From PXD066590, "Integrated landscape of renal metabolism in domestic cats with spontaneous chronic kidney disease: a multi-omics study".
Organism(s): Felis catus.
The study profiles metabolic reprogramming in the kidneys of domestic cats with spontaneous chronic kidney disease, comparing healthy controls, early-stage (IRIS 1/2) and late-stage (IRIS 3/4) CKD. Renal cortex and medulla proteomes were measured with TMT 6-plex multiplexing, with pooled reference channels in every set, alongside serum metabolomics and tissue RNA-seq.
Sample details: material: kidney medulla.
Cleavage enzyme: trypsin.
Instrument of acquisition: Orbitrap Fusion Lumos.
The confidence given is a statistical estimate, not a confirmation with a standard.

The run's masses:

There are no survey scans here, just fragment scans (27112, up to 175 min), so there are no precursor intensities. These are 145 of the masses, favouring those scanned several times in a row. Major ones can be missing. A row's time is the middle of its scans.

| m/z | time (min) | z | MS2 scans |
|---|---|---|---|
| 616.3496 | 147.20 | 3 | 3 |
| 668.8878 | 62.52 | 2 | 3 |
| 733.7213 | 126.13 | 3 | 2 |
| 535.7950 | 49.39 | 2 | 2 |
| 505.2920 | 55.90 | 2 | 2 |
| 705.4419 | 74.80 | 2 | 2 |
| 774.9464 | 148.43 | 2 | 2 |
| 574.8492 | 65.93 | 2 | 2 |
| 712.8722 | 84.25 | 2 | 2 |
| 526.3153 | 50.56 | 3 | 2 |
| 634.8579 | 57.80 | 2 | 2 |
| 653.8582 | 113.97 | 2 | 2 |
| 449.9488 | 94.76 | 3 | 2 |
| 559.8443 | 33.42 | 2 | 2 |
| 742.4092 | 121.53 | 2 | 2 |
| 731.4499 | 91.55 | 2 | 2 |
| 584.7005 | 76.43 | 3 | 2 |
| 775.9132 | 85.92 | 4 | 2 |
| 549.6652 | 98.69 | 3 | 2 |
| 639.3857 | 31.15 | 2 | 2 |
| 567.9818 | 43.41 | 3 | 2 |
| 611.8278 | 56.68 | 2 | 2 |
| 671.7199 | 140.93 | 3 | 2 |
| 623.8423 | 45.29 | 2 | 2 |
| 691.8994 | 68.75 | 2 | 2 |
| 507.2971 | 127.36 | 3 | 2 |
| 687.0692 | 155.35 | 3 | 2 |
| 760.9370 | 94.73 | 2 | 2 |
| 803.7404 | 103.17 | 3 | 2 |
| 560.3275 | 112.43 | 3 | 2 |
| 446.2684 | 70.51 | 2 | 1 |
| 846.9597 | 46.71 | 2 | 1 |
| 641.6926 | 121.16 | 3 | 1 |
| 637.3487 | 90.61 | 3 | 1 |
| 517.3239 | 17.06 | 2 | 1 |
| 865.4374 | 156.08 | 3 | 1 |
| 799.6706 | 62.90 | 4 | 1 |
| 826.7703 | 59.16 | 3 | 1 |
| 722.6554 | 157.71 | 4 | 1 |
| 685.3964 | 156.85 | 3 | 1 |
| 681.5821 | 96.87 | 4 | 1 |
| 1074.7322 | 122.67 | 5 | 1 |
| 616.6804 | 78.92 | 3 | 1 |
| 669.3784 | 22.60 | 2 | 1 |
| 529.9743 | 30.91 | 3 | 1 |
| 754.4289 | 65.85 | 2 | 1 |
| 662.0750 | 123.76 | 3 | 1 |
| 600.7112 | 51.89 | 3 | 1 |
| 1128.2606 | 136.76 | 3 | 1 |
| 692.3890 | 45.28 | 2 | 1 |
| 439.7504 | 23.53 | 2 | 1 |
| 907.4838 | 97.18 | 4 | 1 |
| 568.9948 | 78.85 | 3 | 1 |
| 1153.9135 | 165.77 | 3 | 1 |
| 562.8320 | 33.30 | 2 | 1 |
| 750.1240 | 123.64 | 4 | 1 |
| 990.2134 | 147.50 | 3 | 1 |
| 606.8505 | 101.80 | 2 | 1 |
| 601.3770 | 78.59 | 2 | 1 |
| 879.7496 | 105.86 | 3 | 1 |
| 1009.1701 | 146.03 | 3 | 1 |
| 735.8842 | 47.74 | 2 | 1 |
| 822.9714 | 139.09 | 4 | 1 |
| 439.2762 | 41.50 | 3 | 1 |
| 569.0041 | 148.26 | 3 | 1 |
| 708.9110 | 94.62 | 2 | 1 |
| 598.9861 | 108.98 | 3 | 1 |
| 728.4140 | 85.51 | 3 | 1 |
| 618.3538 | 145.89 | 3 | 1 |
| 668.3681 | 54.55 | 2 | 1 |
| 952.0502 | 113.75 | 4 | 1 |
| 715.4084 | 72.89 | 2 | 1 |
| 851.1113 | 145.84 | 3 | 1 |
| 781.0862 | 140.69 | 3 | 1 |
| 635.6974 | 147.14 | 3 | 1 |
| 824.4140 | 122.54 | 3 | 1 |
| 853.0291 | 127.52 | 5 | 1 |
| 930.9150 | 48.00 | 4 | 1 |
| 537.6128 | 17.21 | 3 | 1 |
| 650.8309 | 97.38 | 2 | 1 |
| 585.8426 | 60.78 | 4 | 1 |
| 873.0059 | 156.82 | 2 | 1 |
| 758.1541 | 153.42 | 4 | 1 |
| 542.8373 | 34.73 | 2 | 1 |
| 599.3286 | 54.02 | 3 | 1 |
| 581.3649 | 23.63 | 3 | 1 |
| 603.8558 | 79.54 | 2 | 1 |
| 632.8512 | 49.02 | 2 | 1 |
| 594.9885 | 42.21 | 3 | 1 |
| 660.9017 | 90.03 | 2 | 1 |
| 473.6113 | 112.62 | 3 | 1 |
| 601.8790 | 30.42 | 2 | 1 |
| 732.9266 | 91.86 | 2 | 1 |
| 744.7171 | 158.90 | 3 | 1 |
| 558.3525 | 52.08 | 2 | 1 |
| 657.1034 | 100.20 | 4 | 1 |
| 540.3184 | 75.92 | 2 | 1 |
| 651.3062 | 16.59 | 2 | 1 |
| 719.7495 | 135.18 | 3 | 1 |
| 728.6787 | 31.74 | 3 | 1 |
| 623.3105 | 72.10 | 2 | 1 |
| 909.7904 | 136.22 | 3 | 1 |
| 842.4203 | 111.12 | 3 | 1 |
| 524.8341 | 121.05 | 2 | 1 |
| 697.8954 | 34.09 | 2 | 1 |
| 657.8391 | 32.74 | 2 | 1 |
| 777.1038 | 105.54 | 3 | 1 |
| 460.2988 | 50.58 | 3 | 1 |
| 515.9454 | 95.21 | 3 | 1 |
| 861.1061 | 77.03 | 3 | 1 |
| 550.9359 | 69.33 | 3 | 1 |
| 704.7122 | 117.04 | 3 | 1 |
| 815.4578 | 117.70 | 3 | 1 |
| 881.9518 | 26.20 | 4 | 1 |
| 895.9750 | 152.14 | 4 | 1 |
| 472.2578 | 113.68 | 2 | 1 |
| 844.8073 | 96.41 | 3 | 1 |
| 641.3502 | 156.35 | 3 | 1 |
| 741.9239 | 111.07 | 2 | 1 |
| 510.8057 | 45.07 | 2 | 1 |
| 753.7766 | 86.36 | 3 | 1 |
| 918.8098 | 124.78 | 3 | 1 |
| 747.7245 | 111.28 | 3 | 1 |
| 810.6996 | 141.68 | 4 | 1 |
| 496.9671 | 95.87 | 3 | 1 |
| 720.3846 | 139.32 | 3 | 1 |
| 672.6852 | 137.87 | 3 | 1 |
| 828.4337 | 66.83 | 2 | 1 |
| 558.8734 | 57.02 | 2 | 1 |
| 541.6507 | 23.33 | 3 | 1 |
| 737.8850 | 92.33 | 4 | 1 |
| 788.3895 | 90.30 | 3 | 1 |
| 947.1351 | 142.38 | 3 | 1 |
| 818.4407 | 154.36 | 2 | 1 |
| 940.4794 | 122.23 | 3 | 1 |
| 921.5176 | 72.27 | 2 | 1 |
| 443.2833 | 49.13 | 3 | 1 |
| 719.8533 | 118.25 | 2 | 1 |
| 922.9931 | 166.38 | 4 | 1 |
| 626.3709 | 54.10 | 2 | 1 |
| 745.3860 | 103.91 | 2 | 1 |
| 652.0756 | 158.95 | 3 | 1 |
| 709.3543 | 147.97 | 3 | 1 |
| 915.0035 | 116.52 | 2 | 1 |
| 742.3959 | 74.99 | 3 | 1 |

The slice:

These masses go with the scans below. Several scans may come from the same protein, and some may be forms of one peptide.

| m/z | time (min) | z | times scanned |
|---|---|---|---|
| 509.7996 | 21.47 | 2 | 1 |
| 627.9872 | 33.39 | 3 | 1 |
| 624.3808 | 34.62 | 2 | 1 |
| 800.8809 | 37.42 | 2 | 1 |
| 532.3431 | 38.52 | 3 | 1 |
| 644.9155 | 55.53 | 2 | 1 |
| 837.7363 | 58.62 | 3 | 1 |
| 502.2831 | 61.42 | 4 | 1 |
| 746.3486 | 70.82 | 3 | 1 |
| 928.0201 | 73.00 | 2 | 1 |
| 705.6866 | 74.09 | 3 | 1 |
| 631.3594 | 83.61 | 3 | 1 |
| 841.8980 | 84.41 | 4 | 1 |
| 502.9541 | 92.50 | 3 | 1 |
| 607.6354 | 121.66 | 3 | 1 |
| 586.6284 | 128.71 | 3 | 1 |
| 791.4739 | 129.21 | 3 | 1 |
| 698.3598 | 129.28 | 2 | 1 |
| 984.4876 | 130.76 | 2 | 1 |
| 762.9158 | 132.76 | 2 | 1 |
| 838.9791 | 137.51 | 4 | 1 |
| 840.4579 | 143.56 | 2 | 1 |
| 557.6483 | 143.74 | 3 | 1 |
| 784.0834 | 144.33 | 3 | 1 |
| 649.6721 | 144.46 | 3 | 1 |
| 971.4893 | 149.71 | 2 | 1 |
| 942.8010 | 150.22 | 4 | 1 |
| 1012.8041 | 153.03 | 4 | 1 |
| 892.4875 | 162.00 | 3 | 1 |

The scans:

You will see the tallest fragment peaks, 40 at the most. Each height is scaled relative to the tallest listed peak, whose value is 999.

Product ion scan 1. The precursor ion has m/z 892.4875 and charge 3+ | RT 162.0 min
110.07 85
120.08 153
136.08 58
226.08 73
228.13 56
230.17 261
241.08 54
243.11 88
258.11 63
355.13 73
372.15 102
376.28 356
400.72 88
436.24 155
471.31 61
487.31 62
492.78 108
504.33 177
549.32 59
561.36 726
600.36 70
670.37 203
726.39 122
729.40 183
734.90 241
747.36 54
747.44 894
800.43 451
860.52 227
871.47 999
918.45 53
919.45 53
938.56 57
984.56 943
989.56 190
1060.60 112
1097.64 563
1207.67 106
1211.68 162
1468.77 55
Explained peaks:
| m/z | ion |
|---|---|
| 120.08 | Imm-F |
| 228.13 | int(LN) |
| 230.17 | tag ion |
| 243.11 | int(NQ) |
| 258.11 | int(QE) |
| 372.15 | int(NQE) |
| 376.28 | y1 |
| 471.31 | b2 |
| 487.31 | y2-NH3 |
| 504.33 | y2 |
| 561.36 | y3 |
| 600.36 | b3 |
| 729.40 | b4 |
| 747.44 | y4 |
| 800.43 | b5 |
| 860.52 | y5 |
| 871.47 | b6 |
| 984.56 | b7 |
| 989.56 | y6 |
| 1060.60 | y7 |
| 1097.64 | b8 |
| 1207.67 | y8 |
| 1211.68 | b9 |
| 1468.77 | b11 |
Top candidate: [TMT6plex]-LQEEAALLNQEFAEIWGQK[TMT6plex]
Estimated confidence: very high, 99%
Alternative assignments: none
Source protein: Angiotensin-converting enzyme (ACE, A0ABI7Z7Y4)

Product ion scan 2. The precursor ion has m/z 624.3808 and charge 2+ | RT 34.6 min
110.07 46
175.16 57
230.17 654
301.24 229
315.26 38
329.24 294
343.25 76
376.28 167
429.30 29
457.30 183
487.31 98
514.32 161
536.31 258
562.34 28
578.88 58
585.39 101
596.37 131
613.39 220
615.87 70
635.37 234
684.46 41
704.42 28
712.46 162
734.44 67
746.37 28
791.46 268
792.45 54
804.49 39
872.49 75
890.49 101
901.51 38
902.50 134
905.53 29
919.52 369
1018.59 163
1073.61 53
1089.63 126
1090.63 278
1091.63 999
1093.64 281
Explained peaks:
| m/z | ion |
|---|---|
| 230.17 | tag ion |
| 301.24 | a1 |
| 329.24 | b1 |
| 376.28 | y1 |
| 429.30 | a2 |
| 457.30 | b2 |
| 514.32 | b3 |
| 536.31 | y2 |
| 585.39 | a4 |
| 613.39 | b4 |
| 615.87 | prec-NH3^2+ |
| 635.37 | y3 |
| 684.46 | a5 |
| 712.46 | b5 |
| 734.44 | y4 |
| 791.46 | y5 |
| 872.49 | b6 |
| 902.50 | y6-NH3 |
| 919.52 | y6 |
Top candidate: [TMT6plex]-VQGVVC[Carbamidomethyl]K[TMT6plex]
Estimated confidence: very high, 99%
Alternative assignments: none
Source protein: Cytosolic fatty-acid binding proteins domain-containing protein (RBP1, A0ABI7XRT8)

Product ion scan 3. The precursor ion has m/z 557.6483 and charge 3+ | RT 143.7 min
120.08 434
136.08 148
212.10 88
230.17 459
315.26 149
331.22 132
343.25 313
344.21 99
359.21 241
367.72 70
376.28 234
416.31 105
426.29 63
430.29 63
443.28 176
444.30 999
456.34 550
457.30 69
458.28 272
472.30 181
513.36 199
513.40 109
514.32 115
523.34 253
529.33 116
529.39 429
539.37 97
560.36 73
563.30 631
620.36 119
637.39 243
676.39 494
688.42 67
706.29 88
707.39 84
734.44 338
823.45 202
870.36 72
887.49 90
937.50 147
Explained peaks:
| m/z | ion |
|---|---|
| 120.08 | Imm-F |
| 230.17 | tag ion |
| 359.21 | y4-NH3^2+ |
| 367.72 | y4^2+ |
| 376.28 | y1 |
| 523.34 | y2 |
| 563.30 | b3 |
| 620.36 | y3-NH3 |
| 637.39 | y3 |
| 676.39 | b4 |
| 734.44 | y4 |
| 823.45 | b5 |
| 937.50 | b6 |
Top candidate: [TMT6plex]-AFDLFNPNFK[TMT6plex]
Estimated confidence: very high, 99%
Alternative assignments: none
Source protein: Small ribosomal subunit protein mS23 (MRPS23, A0ABI7ZQP7)

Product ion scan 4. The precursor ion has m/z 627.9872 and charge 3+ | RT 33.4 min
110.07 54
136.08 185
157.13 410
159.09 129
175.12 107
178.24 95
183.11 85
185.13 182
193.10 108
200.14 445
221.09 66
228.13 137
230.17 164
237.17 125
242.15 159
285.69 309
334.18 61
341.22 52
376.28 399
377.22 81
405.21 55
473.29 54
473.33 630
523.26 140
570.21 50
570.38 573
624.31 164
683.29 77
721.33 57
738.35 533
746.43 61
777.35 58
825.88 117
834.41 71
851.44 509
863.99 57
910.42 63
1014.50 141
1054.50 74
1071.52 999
Explained peaks:
| m/z | ion |
|---|---|
| 110.07 | Imm-H |
| 159.09 | Imm-W |
| 200.14 | a2 |
| 228.13 | b2 |
| 230.17 | tag ion |
| 237.17 | y2^2+ |
| 285.69 | y3^2+ |
| 341.22 | b3 |
| 376.28 | y1 |
| 473.33 | y2 |
| 570.38 | y3 |
| 910.42 | b8 |
Top candidate: NIIC[Carbamidomethyl]SHGQWSEPPK[TMT6plex]
Estimated confidence: moderate, 80%
Alternative assignments: none
Source protein: Sushi domain-containing protein (LOC101085428, A0ABI7WAM4), if the peptide is right

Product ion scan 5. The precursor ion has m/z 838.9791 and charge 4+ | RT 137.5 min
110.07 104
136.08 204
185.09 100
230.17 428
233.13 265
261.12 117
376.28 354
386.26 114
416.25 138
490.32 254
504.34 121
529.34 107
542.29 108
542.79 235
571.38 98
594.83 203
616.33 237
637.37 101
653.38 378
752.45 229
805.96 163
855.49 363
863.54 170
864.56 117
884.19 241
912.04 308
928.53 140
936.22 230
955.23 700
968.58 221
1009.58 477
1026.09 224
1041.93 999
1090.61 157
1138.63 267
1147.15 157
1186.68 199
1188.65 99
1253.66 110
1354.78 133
Explained peaks: none made
Top candidate: unassigned

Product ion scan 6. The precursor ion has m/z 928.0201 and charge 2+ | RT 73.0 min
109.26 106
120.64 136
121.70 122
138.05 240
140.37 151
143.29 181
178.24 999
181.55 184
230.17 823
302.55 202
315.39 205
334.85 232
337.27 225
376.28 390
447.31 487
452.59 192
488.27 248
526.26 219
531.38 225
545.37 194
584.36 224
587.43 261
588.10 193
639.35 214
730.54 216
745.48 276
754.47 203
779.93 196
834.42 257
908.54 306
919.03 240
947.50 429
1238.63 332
Explained peaks:
| m/z | ion |
|---|---|
| 230.17 | tag ion |
| 376.28 | y1 |
| 447.31 | y2 |
| 488.27 | b3 |
| 745.48 | y5 |
| 834.42 | b7 |
| 908.54 | y6 |
| 947.50 | b8 |
| 1238.63 | b10 |
Top candidate: [TMT6plex]-GSNATSSLYQAVAK[TMT6plex]
Estimated confidence: very high, 99%
Alternative assignments: none
Source protein: Ubiquinol-cytochrome c reductase core protein 2 (UQCRC2, A0ABI7YQ76)

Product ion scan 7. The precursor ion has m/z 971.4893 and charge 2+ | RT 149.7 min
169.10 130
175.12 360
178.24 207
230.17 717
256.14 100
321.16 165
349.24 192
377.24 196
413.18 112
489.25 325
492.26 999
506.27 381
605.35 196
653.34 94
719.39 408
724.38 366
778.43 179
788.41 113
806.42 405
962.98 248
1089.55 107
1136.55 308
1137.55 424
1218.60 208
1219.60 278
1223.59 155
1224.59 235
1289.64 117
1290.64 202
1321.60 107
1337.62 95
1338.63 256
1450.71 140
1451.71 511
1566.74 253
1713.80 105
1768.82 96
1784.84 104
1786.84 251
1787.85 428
Explained peaks:
| m/z | ion |
|---|---|
| 169.10 | int(PA) |
| 175.12 | y1 |
| 230.17 | tag ion |
| 321.16 | y2-NH3 |
| 349.24 | a1 |
| 377.24 | b1 |
| 413.18 | int(PWE) |
| 489.25 | y4-NH3 |
| 492.26 | b2 |
| 506.27 | y4 |
| 605.35 | b3 |
| 653.34 | y5 |
| 719.39 | b4 |
| 724.38 | y6 |
| 778.43 | a5 |
| 788.41 | b5-H2O |
| 806.42 | b5 |
| 962.98 | prec-NH3^2+ |
| 1089.55 | b7 |
| 1136.55 | y9 |
| 1137.55 | y9 13C |
| 1218.60 | b8 |
| 1219.60 | b8 13C |
| 1223.59 | y10 |
| 1289.64 | b9 |
| 1337.62 | y11 |
| 1450.71 | y12 |
Top candidate: [TMT6plex]-FDLNSPWEAFPAYR
Estimated confidence: very high, 99%
Alternative assignments: none
Source protein: NADH dehydrogenase [ubiquinone] iron-sulfur protein 3, mitochondrial (NDUFS3, A0ABI7Y8K6)

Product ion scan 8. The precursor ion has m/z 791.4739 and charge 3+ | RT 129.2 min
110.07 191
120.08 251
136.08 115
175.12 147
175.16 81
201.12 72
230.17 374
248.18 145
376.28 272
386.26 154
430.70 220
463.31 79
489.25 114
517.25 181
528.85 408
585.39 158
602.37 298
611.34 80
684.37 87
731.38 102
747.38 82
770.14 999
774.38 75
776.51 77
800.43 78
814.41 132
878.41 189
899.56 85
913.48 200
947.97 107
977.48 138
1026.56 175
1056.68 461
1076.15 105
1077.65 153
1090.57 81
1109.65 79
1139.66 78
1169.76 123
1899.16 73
Explained peaks:
| m/z | ion |
|---|---|
| 230.17 | tag ion |
| 376.28 | y1 |
| 489.25 | a3 |
| 517.25 | b3 |
| 528.85 | y5^2+ |
| 585.39 | y6^2+ |
| 602.37 | y3 |
| 731.38 | b5 |
| 770.14 | prec-CH4SO^3+ |
| 814.41 | b6-CH4SO |
| 878.41 | b6 |
| 913.48 | b7-CH4SO |
| 977.48 | b7 |
| 1026.56 | b8-CH4SO |
| 1056.68 | y5 |
| 1090.57 | b8 |
| 1169.76 | y6 |
Top candidate: [TMT6plex]-GDDITM[Oxidation]VLILPK[TMT6plex]PEK[TMT6plex]
Estimated confidence: very high, 99%
Alternative assignments: none
Source protein: Serpin family C member 1 (SERPINC1, A0ABI7WBH0)

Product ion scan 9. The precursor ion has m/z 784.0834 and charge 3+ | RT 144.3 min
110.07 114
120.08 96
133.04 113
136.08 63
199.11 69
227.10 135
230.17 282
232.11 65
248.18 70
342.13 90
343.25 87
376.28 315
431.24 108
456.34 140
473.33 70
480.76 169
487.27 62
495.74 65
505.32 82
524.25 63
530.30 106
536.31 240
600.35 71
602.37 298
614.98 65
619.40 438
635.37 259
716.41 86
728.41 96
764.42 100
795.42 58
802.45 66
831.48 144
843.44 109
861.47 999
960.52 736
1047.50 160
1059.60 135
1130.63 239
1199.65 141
Explained peaks:
| m/z | ion |
|---|---|
| 120.08 | Imm-F |
| 230.17 | tag ion |
| 376.28 | y1 |
| 487.27 | b2 |
| 505.32 | y2 |
| 600.35 | b3 |
| 602.37 | y3 |
| 716.41 | y4 |
| 728.41 | b4 |
| 843.44 | b5 |
| 1047.50 | b7 |
Top candidate: [TMT6plex]-EQLQDM[Oxidation]GLVDLFNPEK[TMT6plex]
Estimated confidence: very high, 99%
Alternative assignments: none
Source protein: Serpin family C member 1 (SERPINC1, A0ABI7WBH0)
Looks chimeric with: [TMT6plex]-ILYPDEVAC[Carbamidomethyl]VVPEVC[Carbamidomethyl]K[TMT6plex]/3 at m/z 783.76, with b2 456.34, y2 536.31, b3 619.40, y3 635.37, y4 764.42, b5 831.48, y5 861.47, b6 960.52, b7 1059.60, b8 1130.63

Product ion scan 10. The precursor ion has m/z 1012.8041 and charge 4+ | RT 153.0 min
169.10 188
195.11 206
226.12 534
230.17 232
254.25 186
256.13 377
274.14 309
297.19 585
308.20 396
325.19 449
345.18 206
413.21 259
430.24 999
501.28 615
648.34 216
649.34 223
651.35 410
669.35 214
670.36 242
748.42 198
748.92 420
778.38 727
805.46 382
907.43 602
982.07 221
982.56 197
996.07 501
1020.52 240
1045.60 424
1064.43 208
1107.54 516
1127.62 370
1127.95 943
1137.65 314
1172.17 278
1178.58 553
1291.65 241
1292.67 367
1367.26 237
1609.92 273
Explained peaks:
| m/z | ion |
|---|---|
| 169.10 | int(AP) |
| 195.11 | int(PP) |
| 226.12 | int(PQ) |
| 230.17 | tag ion |
| 256.13 | b3-H2O |
| 274.14 | b3 |
| 308.20 | int(PPL) |
| 325.19 | int(LPN) |
| 345.18 | b4 |
| 413.21 | y4-NH3 |
| 430.24 | y4 |
| 501.28 | y5 |
| 648.34 | int(PPLPQD) |
| 651.35 | b8-H2O |
| 669.35 | b8 |
| 778.38 | y7 |
| 907.43 | y8 |
| 1020.52 | y9 |
| 1107.54 | y10 |
| 1172.17 | y20^2+ |
| 1178.58 | y11 |
| 1291.65 | y12 |
Top candidate: TTAAPAGVPPLPQDLEFTK[TMT6plex]LPNGLVIASLENYAPASR
Estimated confidence: high, 90%
Alternative assignments: none
Source protein: Ubiquinol-cytochrome c reductase core protein 2 (UQCRC2, A0ABI7YQ76)

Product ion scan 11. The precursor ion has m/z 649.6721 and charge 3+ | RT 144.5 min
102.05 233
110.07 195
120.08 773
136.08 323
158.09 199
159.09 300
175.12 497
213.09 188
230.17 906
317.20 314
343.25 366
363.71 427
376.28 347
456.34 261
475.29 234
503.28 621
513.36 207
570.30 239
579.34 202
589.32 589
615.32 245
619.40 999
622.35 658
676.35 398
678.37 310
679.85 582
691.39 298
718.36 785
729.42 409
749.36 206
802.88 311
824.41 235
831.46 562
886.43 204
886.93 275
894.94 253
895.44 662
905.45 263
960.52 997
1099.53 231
Explained peaks:
| m/z | ion |
|---|---|
| 102.05 | Imm-E |
| 120.08 | Imm-F |
| 158.09 | y1-NH3 |
| 175.12 | y1 |
| 230.17 | tag ion |
| 343.25 | b1 |
| 363.71 | y5^2+ |
| 570.30 | y4 |
| 589.32 | b3 |
| 615.32 | y9^2+ |
| 679.85 | y10^2+ |
| 718.36 | b4 |
| 802.88 | y12^2+ |
| 824.41 | y6-NH3 |
| 1099.53 | y8-NH3 |
Top candidate: [TMT6plex]-IMDELFQDRFFTR
Estimated confidence: very high, 99%
Alternative assignments: none
Source protein: Clusterin (CLU, A0ABI7ZKA1)

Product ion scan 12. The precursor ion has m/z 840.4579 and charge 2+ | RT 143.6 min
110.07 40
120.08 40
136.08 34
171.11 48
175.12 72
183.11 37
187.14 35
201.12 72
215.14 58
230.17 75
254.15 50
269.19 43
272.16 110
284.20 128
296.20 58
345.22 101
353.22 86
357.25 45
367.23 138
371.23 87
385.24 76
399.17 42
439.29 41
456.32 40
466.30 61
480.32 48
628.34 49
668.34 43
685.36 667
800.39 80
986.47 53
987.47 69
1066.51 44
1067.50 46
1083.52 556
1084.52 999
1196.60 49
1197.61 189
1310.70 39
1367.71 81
Explained peaks: none made
Top candidate: no reliable match

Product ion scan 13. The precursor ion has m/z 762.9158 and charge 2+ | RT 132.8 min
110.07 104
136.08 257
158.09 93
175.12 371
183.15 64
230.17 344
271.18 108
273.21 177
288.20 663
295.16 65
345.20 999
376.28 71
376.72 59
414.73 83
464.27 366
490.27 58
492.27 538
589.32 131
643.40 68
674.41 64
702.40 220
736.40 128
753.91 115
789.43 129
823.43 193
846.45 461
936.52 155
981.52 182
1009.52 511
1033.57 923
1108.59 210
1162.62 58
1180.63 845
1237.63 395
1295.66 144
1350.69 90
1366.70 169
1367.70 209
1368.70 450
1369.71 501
Explained peaks:
| m/z | ion |
|---|---|
| 136.08 | Imm-Y |
| 158.09 | y1-NH3 |
| 175.12 | y1 |
| 230.17 | tag ion |
| 271.18 | y2-NH3 |
| 288.20 | y2 |
| 345.20 | b1 |
| 464.27 | a2 |
| 492.27 | b2 |
| 589.32 | b3 |
| 674.41 | a4 |
| 702.40 | b4 |
| 736.40 | y6 |
| 753.91 | prec-H2O^2+ |
| 789.43 | b5 |
| 823.43 | y7 |
| 846.45 | b6 |
| 936.52 | y8 |
| 981.52 | a7 |
| 1009.52 | b7 |
| 1033.57 | y9 |
| 1108.59 | b8 |
| 1162.62 | y10-H2O |
| 1180.63 | y10 |
| 1237.63 | b9 |
Top candidate: [TMT6plex]-DFPLSGYVELR
Estimated confidence: very high, 99%
Alternative assignments: none
Source protein: NADH dehydrogenase [ubiquinone] iron-sulfur protein 3, mitochondrial (NDUFS3, A0ABI7Y8K6)

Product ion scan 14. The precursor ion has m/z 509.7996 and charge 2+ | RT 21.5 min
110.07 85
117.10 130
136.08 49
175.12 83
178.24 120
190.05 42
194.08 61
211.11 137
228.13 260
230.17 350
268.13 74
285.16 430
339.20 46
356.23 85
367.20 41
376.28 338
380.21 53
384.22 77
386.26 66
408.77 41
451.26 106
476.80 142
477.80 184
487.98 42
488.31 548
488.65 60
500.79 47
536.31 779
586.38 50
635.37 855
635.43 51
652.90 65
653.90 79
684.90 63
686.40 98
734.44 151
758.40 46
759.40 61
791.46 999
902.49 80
Compared with scan 2, the neutral mass is about 229.16 Da lighter. The peaks in common include that scan's y1, y2, y3, y4 and y5. Shifted by that mass: scan 2's b2 to 228.13, b3 to 285.16, b4 to 384.22.
Explained peaks:
| m/z | ion |
|---|---|
| 211.11 | b2-NH3 |
| 228.13 | b2 |
| 230.17 | tag ion |
| 268.13 | b3-NH3 |
| 285.16 | b3 |
| 356.23 | a4 |
| 367.20 | b4-NH3 |
| 376.28 | y1 |
| 384.22 | b4 |
| 500.79 | prec-H2O^2+ |
| 536.31 | y2 |
| 635.37 | y3 |
| 734.44 | y4 |
| 791.46 | y5 |
| 902.49 | y6-NH3 |
Top candidate: VQGVVC[Carbamidomethyl]K[TMT6plex]
Estimated confidence: very high, 99%
Alternative assignments: none
Source protein: Cytosolic fatty-acid binding proteins domain-containing protein (RBP1, A0ABI7XRT8)

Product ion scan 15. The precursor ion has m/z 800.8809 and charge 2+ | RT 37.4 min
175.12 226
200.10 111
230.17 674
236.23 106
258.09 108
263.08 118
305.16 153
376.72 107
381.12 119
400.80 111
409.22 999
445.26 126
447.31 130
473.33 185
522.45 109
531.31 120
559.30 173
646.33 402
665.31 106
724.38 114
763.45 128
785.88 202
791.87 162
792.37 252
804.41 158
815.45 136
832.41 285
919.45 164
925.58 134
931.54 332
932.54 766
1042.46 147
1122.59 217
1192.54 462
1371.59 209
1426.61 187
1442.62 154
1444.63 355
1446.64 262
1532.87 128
Explained peaks:
| m/z | ion |
|---|---|
| 175.12 | y1 |
| 230.17 | tag ion |
| 305.16 | y2-NH3 |
| 409.22 | y3 |
| 445.26 | b2 |
| 531.31 | a3 |
| 559.30 | b3 |
| 646.33 | b4 |
| 791.87 | prec-H2O^2+ |
| 792.37 | prec-NH3^2+ |
| 804.41 | a5 |
| 832.41 | b5 |
| 919.45 | b6 |
| 1042.46 | y9 |
| 1192.54 | b9 |
Top candidate: [TMT6plex]-SQNSWSTGDSFR
Estimated confidence: very high, 99%
Alternative assignments: none
Source protein: Lamin B2 (LMNB2, A0ABI7YKX7)

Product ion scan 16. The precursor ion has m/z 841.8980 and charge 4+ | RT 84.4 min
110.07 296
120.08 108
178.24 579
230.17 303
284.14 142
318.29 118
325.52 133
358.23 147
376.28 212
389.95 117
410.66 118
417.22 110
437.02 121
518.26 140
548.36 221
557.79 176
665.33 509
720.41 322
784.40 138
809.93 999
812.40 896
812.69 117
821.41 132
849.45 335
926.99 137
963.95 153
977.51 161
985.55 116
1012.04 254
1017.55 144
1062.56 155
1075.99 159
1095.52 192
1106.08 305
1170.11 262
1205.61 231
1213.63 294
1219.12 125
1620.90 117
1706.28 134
Explained peaks:
| m/z | ion |
|---|---|
| 110.07 | Imm-H |
| 120.08 | Imm-F |
| 230.17 | tag ion |
| 284.14 | int(PW) |
| 358.23 | b1 |
| 376.28 | y1 |
| 518.26 | b2 |
| 548.36 | y3 |
| 557.79 | y8^2+ |
| 665.33 | b3 |
| 720.41 | y5 |
| 784.40 | a4 |
| 812.40 | b4 |
| 849.45 | y6 |
| 963.95 | y17^2+ |
| 977.51 | y7 |
| 1095.52 | b6 |
Top candidate: [TMT6plex]-QC[Carbamidomethyl]FFPWVEN[Deamidated]GHSASSGQTHQEGDTAK[TMT6plex]
Estimated confidence: high, 90%
Alternative assignments: none
Source protein: Sushi domain-containing protein (LOC101085428, A0ABI7WAM4)

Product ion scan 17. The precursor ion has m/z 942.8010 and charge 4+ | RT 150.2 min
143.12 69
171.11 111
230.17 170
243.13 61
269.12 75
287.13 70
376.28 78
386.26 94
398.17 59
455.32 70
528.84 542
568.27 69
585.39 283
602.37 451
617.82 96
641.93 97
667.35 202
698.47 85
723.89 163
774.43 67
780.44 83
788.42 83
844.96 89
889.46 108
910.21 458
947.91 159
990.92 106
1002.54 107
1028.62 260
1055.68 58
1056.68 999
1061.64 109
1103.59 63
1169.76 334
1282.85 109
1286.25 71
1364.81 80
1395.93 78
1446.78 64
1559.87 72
Relative to scan 8, this peptide measures about 1395.78 Da heavier. Recurring here: that scan's y1, y3, y5, y5^2+, y6 and y6^2+.
Explained peaks:
| m/z | ion |
|---|---|
| 143.12 | a2 |
| 171.11 | b2 |
| 230.17 | tag ion |
| 243.13 | int(LE) |
| 269.12 | int(GTQ-H2O) |
| 287.13 | int(GTQ) |
| 376.28 | y1 |
| 455.32 | int(PK[TMT6plex]) |
| 528.84 | y5^2+ |
| 568.27 | b6-H2O |
| 585.39 | y6^2+ |
| 602.37 | y3 |
| 641.93 | y7^2+ |
| 698.47 | y8^2+ |
| 774.43 | int(PFK[TMT6plex]GD) |
| 889.46 | int(PFK[TMT6plex]GDD) |
| 910.21 | y18^3+ |
| 947.91 | y19^3+ |
| 990.92 | y20^3+ |
| 1028.62 | y21^3+ |
| 1056.68 | y5 |
| 1061.64 | y22^3+ |
| 1169.76 | y6 |
| 1282.85 | y7 |
| 1364.81 | y18^2+ |
| 1395.93 | y8 |
Top candidate: VAEGTQVLELPFK[TMT6plex]GDDITMVLILPK[TMT6plex]PEK[TMT6plex]
Estimated confidence: high, 90%
Alternative assignments: none
Source protein: Serpin family C member 1 (SERPINC1, A0ABI7WBH0)

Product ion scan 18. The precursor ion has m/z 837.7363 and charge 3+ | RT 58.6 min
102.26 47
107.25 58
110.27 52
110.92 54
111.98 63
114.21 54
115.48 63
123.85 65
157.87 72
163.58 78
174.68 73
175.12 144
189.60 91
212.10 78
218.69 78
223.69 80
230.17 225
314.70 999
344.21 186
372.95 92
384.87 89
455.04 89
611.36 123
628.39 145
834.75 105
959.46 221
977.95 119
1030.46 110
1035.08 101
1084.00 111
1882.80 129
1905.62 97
Explained peaks:
| m/z | ion |
|---|---|
| 175.12 | y1 |
| 230.17 | tag ion |
| 314.70 | y5^2+ |
| 344.21 | b1 |
| 611.36 | y5-NH3 |
| 628.39 | y5 |
| 959.46 | b8 |
| 977.95 | y17^2+ |
| 1084.00 | y19^2+ |
| 1882.80 | b15 |
Top candidate: [TMT6plex]-NPDGSTTGPWC[Carbamidomethyl]YTTDPTVRR at M+1
Estimated confidence: high, 90%
Alternative assignments: none
Source protein: Prothrombin (F2, A0ABI7XSQ2)

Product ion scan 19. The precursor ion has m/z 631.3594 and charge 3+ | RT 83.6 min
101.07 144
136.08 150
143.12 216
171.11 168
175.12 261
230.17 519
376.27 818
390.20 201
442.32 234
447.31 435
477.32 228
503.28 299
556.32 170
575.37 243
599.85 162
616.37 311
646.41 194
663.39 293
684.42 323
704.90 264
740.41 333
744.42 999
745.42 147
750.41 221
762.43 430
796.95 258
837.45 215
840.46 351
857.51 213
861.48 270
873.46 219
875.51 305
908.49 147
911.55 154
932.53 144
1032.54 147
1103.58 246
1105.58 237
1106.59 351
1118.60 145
Explained peaks:
| m/z | ion |
|---|---|
| 101.07 | Imm-Q |
| 230.17 | tag ion |
| 376.27 | y1 |
| 447.31 | y2 |
| 575.37 | y3 |
| 646.41 | y4 |
| 744.42 | b5-H2O |
| 762.43 | b5 |
| 857.51 | b6-H2O |
| 875.51 | b6 |
| 932.53 | b7 |
| 1118.60 | b9 |
Top candidate: [TMT6plex]-LFSQGIGGEQAQAK[TMT6plex]
Estimated confidence: very high, 99%
Alternative assignments: none
Source protein: Conserved oligomeric Golgi complex subunit 4 (COG4, A0ABI7WAH7)
Looks chimeric with: [TMT6plex]-C[Carbamidomethyl]LLQIQASSGETK[TMT6plex]/3 at m/z 631.69, with y2 477.32, b2 503.28, b3 616.37, y4 663.39, y5 750.41, y6 837.45, y7 908.49

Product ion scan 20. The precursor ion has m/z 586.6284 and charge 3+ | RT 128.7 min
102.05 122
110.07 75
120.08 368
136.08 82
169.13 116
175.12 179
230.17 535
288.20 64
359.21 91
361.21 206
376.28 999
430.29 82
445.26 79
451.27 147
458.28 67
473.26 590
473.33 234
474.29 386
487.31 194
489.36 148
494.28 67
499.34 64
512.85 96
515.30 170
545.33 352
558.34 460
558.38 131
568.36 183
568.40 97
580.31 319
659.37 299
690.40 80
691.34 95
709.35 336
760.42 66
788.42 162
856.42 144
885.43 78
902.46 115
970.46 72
Explained peaks:
| m/z | ion |
|---|---|
| 102.05 | Imm-E |
| 120.08 | Imm-F |
| 136.08 | Imm-Y |
| 175.12 | y1 |
| 230.17 | tag ion |
| 288.20 | y2 |
| 361.21 | b1 |
| 451.27 | y3 |
| 474.29 | b2 |
| 545.33 | b3 |
| 580.31 | y4 |
| 659.37 | b4 |
| 691.34 | y5-H2O |
| 709.35 | y5 |
| 760.42 | a5 |
| 788.42 | b5 |
| 856.42 | y6 |
| 885.43 | b6-NH3 |
| 902.46 | b6 |
| 970.46 | y7 |
Top candidate: [TMT6plex]-MLANENFEEYLR
Estimated confidence: very high, 99%
Alternative assignments: none
Source protein: Cytosolic fatty-acid binding proteins domain-containing protein (RBP1, A0ABI7XRT8)

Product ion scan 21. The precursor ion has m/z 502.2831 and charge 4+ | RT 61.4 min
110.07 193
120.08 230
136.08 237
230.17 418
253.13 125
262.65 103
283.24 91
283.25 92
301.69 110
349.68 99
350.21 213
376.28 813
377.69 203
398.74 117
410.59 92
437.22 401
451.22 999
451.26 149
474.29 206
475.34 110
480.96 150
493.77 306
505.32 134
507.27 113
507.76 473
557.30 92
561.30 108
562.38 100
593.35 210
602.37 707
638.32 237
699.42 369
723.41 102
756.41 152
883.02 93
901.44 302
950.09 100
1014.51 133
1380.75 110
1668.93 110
Explained peaks:
| m/z | ion |
|---|---|
| 110.07 | Imm-H |
| 120.08 | Imm-F |
| 230.17 | tag ion |
| 301.69 | y3^2+ |
| 350.21 | y4^2+ |
| 376.28 | y1 |
| 377.69 | b5^2+ |
| 398.74 | y5^2+ |
| 451.22 | b6^2+ |
| 505.32 | y2 |
| 507.76 | b7^2+ |
| 557.30 | b8^2+ |
| 602.37 | y3 |
| 699.42 | y4 |
| 901.44 | b6 |
| 1014.51 | b7 |
Top candidate: [TMT6plex]-HSQN[Deamidated]GFIVPPPPEK[TMT6plex]
Estimated confidence: high, 95%
Alternative assignments: none
Source protein: Sorting nexin-1 (SNX1, A0ABI8A4Z1)

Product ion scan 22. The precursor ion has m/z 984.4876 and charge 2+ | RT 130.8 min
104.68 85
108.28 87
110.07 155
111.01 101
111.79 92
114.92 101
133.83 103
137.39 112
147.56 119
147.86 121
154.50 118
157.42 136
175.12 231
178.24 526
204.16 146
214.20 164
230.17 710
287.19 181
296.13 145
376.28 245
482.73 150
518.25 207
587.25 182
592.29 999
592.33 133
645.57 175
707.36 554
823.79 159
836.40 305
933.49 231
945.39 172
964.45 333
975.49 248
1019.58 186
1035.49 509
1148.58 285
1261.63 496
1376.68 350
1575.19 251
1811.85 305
Explained peaks:
| m/z | ion |
|---|---|
| 175.12 | y1 |
| 230.17 | tag ion |
| 287.19 | b1 |
| 592.29 | y5 |
| 592.33 | b4 |
| 707.36 | b5 |
| 836.40 | b6 |
| 933.49 | y8 |
| 964.45 | b7 |
| 975.49 | prec-H2O^2+ |
| 1035.49 | b8 |
| 1148.58 | b9 |
| 1261.63 | y11 |
| 1376.68 | b11 |
Top candidate: [TMT6plex]-GFGTDEQAIIDC[Carbamidomethyl]LGSR
Estimated confidence: very high, 99%
Alternative assignments: none
Source protein: Annexin (ANXA11, A0ABI7Z3U0)

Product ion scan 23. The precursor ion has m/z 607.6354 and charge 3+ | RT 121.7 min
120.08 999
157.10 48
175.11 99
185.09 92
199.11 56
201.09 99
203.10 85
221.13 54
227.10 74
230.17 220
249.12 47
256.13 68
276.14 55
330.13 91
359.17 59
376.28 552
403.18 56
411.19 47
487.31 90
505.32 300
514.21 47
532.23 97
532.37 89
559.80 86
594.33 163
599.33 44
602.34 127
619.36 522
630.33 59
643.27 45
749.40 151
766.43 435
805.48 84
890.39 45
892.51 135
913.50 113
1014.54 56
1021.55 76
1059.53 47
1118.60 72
Explained peaks:
| m/z | ion |
|---|---|
| 120.08 | Imm-F |
| 175.11 | a2 |
| 185.09 | b2-H2O |
| 201.09 | int(AE) |
| 203.10 | b2 |
| 221.13 | int(TF-CO) |
| 230.17 | tag ion |
| 249.12 | int(TF) |
| 256.13 | b3-H2O |
| 276.14 | int(FQ) |
| 330.13 | int(AEE) |
| 376.28 | y1 |
| 403.18 | b4 |
| 487.31 | y2-H2O |
| 505.32 | y2 |
| 514.21 | b5-H2O |
| 532.23 | b5 |
| 602.34 | y3-NH3 |
| 619.36 | y3 |
| 749.40 | y4-NH3 |
| 766.43 | y4 |
| 890.39 | b8-H2O |
| 913.50 | y5 |
Top candidate: TTAEEFQTFFNEK[TMT6plex]
Estimated confidence: very high, 99%
Alternative assignments: none
Source protein: Prothrombin (F2, A0ABI7XSQ2)

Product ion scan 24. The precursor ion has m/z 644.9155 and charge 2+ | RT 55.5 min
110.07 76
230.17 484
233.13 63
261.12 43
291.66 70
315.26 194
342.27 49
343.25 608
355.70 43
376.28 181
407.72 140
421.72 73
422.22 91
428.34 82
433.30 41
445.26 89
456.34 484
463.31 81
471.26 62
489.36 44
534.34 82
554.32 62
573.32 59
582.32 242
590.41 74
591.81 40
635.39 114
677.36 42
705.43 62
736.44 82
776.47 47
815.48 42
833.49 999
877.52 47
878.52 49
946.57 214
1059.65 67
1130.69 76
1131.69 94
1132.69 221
Explained peaks:
| m/z | ion |
|---|---|
| 230.17 | tag ion |
| 315.26 | a1 |
| 343.25 | b1 |
| 376.28 | y1 |
| 428.34 | a2 |
| 456.34 | b2 |
| 463.31 | y2 |
| 534.34 | y3 |
| 635.39 | y4 |
| 736.44 | y5 |
| 815.48 | y6-H2O |
| 833.49 | y6 |
| 946.57 | y7 |
Top candidate: [TMT6plex]-IIPTTASK[TMT6plex]
Estimated confidence: very high, 99%
Alternative assignments: none
Source protein: MSP domain-containing protein (VAPB, A0ABI7WI99)

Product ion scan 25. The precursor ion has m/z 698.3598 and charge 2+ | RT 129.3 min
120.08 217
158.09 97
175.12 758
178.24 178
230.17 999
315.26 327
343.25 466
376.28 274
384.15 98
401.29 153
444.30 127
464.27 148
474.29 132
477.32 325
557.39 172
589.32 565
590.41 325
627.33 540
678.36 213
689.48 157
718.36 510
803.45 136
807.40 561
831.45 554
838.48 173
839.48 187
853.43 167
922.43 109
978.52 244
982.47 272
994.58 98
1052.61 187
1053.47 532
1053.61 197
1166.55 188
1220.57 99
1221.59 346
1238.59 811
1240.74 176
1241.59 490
Against scan 11, this peptide measures about 551.29 Da lighter. Recurring here: that scan's b1, b3, b4 and y1.
Explained peaks:
| m/z | ion |
|---|---|
| 120.08 | Imm-F |
| 158.09 | y1-NH3 |
| 175.12 | y1 |
| 230.17 | tag ion |
| 315.26 | a1 |
| 343.25 | b1 |
| 474.29 | b2 |
| 589.32 | b3 |
| 678.36 | y5 |
| 718.36 | b4 |
| 803.45 | a5 |
| 807.40 | y6 |
| 831.45 | b5 |
| 922.43 | y7 |
| 978.52 | b6 |
| 1053.47 | y8 |
Top candidate: [TMT6plex]-IMDELFQDR
Estimated confidence: very high, 99%
Alternative assignments: none
Source protein: Clusterin (CLU, A0ABI7ZKA1)

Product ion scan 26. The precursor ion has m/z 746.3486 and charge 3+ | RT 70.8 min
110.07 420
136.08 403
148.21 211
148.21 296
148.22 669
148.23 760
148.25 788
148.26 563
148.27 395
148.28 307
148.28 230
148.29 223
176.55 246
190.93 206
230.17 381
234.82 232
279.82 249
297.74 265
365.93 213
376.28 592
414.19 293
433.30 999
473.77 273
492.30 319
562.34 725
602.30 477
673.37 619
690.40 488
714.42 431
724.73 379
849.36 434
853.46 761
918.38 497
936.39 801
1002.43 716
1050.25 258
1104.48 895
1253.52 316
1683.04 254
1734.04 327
Explained peaks:
| m/z | ion |
|---|---|
| 136.08 | Imm-Y |
| 230.17 | tag ion |
| 376.28 | y1 |
| 433.30 | y2 |
| 562.34 | y3 |
| 602.30 | b4 |
| 673.37 | y4-NH3 |
| 690.40 | y4 |
| 849.36 | b6 |
| 853.46 | y5 |
| 918.38 | b7-H2O |
| 936.39 | b7 |
| 1104.48 | b9-H2O |
| 1253.52 | b10 |
Top candidate: [TMT6plex]-ADGESC[Carbamidomethyl]SVSMMYQEGK[TMT6plex]
Estimated confidence: very high, 99%
Alternative assignments: none
Source protein: Serpin family C member 1 (SERPINC1, A0ABI7WBH0)

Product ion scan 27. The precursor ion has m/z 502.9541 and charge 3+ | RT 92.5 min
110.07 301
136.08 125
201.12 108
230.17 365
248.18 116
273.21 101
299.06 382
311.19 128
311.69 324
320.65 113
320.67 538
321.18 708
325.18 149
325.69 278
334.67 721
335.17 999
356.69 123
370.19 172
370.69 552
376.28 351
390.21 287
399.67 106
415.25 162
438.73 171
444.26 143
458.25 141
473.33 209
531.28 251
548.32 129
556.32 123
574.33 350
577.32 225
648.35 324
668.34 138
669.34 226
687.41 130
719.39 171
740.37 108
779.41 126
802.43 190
Explained peaks:
| m/z | ion |
|---|---|
| 230.17 | tag ion |
| 556.32 | y5-H2O |
| 574.33 | y5 |
| 577.32 | b3 |
| 648.35 | b4 |
| 687.41 | y6 |
| 719.39 | b5 |
| 802.43 | b6-H2O |
Top candidate: [TMT6plex]-EFAAATIQTIGR
Estimated confidence: high, 90%
Alternative assignments: none
Source protein: AP-3 complex subunit beta (AP3B1, A0ABI7Y2X3)

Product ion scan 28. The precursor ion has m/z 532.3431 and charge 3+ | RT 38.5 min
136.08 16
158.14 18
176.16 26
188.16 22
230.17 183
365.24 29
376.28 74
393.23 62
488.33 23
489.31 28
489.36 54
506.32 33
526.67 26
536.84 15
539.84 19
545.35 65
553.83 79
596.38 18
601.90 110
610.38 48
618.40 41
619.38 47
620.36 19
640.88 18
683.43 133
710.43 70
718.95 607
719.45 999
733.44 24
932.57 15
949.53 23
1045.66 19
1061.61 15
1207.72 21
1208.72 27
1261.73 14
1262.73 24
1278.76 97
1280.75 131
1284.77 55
Explained peaks:
| m/z | ion |
|---|---|
| 136.08 | Imm-Y |
| 230.17 | tag ion |
| 365.24 | a1 |
| 376.28 | y1 |
| 393.23 | b1 |
| 488.33 | y4^2+ |
| 489.31 | b4^2+ |
| 489.36 | y2 |
| 506.32 | b2 |
| 526.67 | prec-NH3^3+ |
| 536.84 | y5-NH3^2+ |
| 545.35 | y5^2+ |
| 553.83 | b5^2+ |
| 601.90 | y6^2+ |
| 610.38 | b6^2+ |
| 618.40 | y3 |
| 620.36 | b3 |
Top candidate: [TMT6plex]-YINK[TMT6plex]EIK[TMT6plex]
Estimated confidence: very high, 99%
Alternative assignments: none
Source protein: Clusterin (CLU, A0ABI7ZKA1)

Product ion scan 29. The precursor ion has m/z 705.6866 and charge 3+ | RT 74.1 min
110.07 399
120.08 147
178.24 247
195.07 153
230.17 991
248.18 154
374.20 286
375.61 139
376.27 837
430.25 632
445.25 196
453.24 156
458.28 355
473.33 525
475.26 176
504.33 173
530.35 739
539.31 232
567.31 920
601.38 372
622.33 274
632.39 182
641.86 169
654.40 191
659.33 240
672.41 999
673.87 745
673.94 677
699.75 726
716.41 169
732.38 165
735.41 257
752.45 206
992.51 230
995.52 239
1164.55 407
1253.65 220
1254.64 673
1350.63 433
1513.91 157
Explained peaks:
| m/z | ion |
|---|---|
| 110.07 | Imm-H |
| 120.08 | Imm-F |
| 230.17 | tag ion |
| 374.20 | b5-H2O^2+ |
| 430.25 | b2 |
| 475.26 | y4 |
| 539.31 | a3 |
| 567.31 | b3 |
| 622.33 | y5 |
| 735.41 | y6 |
| 992.51 | y8 |
| 1164.55 | y10 |
| 1350.63 | y11 |
Top candidate: [TMT6plex]-AEHPTWGDEQLFQTAR
Estimated confidence: very high, 99%
Alternative assignments: none
Source protein: Prostaglandin G/H synthase 1 (PTGS1, A0ABI7X8J4)

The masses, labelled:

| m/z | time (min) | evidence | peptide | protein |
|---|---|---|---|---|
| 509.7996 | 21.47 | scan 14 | VQGVVC[Carbamidomethyl]K[TMT6plex] | RBP1 |
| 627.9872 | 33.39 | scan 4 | NIIC[Carbamidomethyl]SHGQWSEPPK[TMT6plex] (uncertain) | Sushi domain-containing protein (A0ABI7WAM4), if the peptide is right |
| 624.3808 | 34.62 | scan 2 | [TMT6plex]-VQGVVC[Carbamidomethyl]K[TMT6plex] | RBP1 |
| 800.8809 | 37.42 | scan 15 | [TMT6plex]-SQNSWSTGDSFR | LMNB2 |
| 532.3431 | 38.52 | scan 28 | [TMT6plex]-YINK[TMT6plex]EIK[TMT6plex] | CLU |
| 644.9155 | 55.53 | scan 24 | [TMT6plex]-IIPTTASK[TMT6plex] | VAPB |
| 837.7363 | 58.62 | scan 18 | [TMT6plex]-NPDGSTTGPWC[Carbamidomethyl]YTTDPTVRR at M+1 | Prothrombin (A0ABI7XSQ2) |
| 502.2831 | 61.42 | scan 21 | [TMT6plex]-HSQN[Deamidated]GFIVPPPPEK[TMT6plex] | SNX1 |
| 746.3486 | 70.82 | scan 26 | [TMT6plex]-ADGESC[Carbamidomethyl]SVSMMYQEGK[TMT6plex] | SERPINC1 |
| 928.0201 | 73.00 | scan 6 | [TMT6plex]-GSNATSSLYQAVAK[TMT6plex] | UQCRC2 |
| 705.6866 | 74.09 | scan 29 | [TMT6plex]-AEHPTWGDEQLFQTAR | PTGS1 |
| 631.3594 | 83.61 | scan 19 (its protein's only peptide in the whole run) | [TMT6plex]-LFSQGIGGEQAQAK[TMT6plex] | COG4 (rests on one peptide) |
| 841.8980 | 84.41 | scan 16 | [TMT6plex]-QC[Carbamidomethyl]FFPWVEN[Deamidated]GHSASSGQTHQEGDTAK[TMT6plex] | Sushi domain-containing protein (A0ABI7WAM4) |
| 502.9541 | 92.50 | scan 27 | [TMT6plex]-EFAAATIQTIGR | AP3B1 |
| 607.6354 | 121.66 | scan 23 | TTAEEFQTFFNEK[TMT6plex] | Prothrombin (A0ABI7XSQ2) |
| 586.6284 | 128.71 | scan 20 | [TMT6plex]-MLANENFEEYLR | RBP1 |
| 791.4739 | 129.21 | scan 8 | [TMT6plex]-GDDITM[Oxidation]VLILPK[TMT6plex]PEK[TMT6plex] | SERPINC1 |
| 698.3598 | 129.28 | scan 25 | [TMT6plex]-IMDELFQDR | CLU |
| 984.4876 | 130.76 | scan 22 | [TMT6plex]-GFGTDEQAIIDC[Carbamidomethyl]LGSR | ANXA11 |
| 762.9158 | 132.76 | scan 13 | [TMT6plex]-DFPLSGYVELR | NDUFS3 |
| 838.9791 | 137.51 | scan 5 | unassigned | - |
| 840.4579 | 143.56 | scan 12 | unassigned | - |
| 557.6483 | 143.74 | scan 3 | [TMT6plex]-AFDLFNPNFK[TMT6plex] | MRPS23 |
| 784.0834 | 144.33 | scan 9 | [TMT6plex]-EQLQDM[Oxidation]GLVDLFNPEK[TMT6plex] | SERPINC1 |
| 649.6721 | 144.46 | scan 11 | [TMT6plex]-IMDELFQDRFFTR | CLU |
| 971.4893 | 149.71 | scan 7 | [TMT6plex]-FDLNSPWEAFPAYR | NDUFS3 |
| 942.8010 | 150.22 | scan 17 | VAEGTQVLELPFK[TMT6plex]GDDITMVLILPK[TMT6plex]PEK[TMT6plex] | SERPINC1 |
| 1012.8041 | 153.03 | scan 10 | TTAAPAGVPPLPQDLEFTK[TMT6plex]LPNGLVIASLENYAPASR | UQCRC2 |
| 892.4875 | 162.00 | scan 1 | [TMT6plex]-LQEEAALLNQEFAEIWGQK[TMT6plex] | ACE |

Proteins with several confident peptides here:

- Scans 2, 14 and 20: 2 peptides of Cytosolic fatty-acid binding proteins domain-containing protein (RBP1, A0ABI7XRT8). These scans cover residues 11-22 and 122-128 of its 135 residues.
- Scans 6 and 10: 2 peptides of Ubiquinol-cytochrome c reductase core protein 2 (UQCRC2, A0ABI7YQ76). These scans cover residues 24-60 and 302-315 of its 453 residues.
- Scans 7 and 13: 2 peptides of NADH dehydrogenase [ubiquinone] iron-sulfur protein 3, mitochondrial (NDUFS3, A0ABI7Y8K6). These scans cover residues 264-274 and 296-309 of its 327 residues.
- Scans 8, 9, 17 and 26: 4 peptides of Serpin family C member 1 (SERPINC1, A0ABI7WBH0). These scans cover residues 274-289, 295-322 and 365-380 of its 449 residues.
- Scans 11, 25 and 28: 3 peptides of Clusterin (CLU, A0ABI7ZKA1). These scans cover residues 51-57 and 196-208 of its 458 residues.
- Scans 18 and 23: 2 peptides of Prothrombin (F2, A0ABI7XSQ2). These scans cover residues 160-179 and 315-327 of its 622 residues.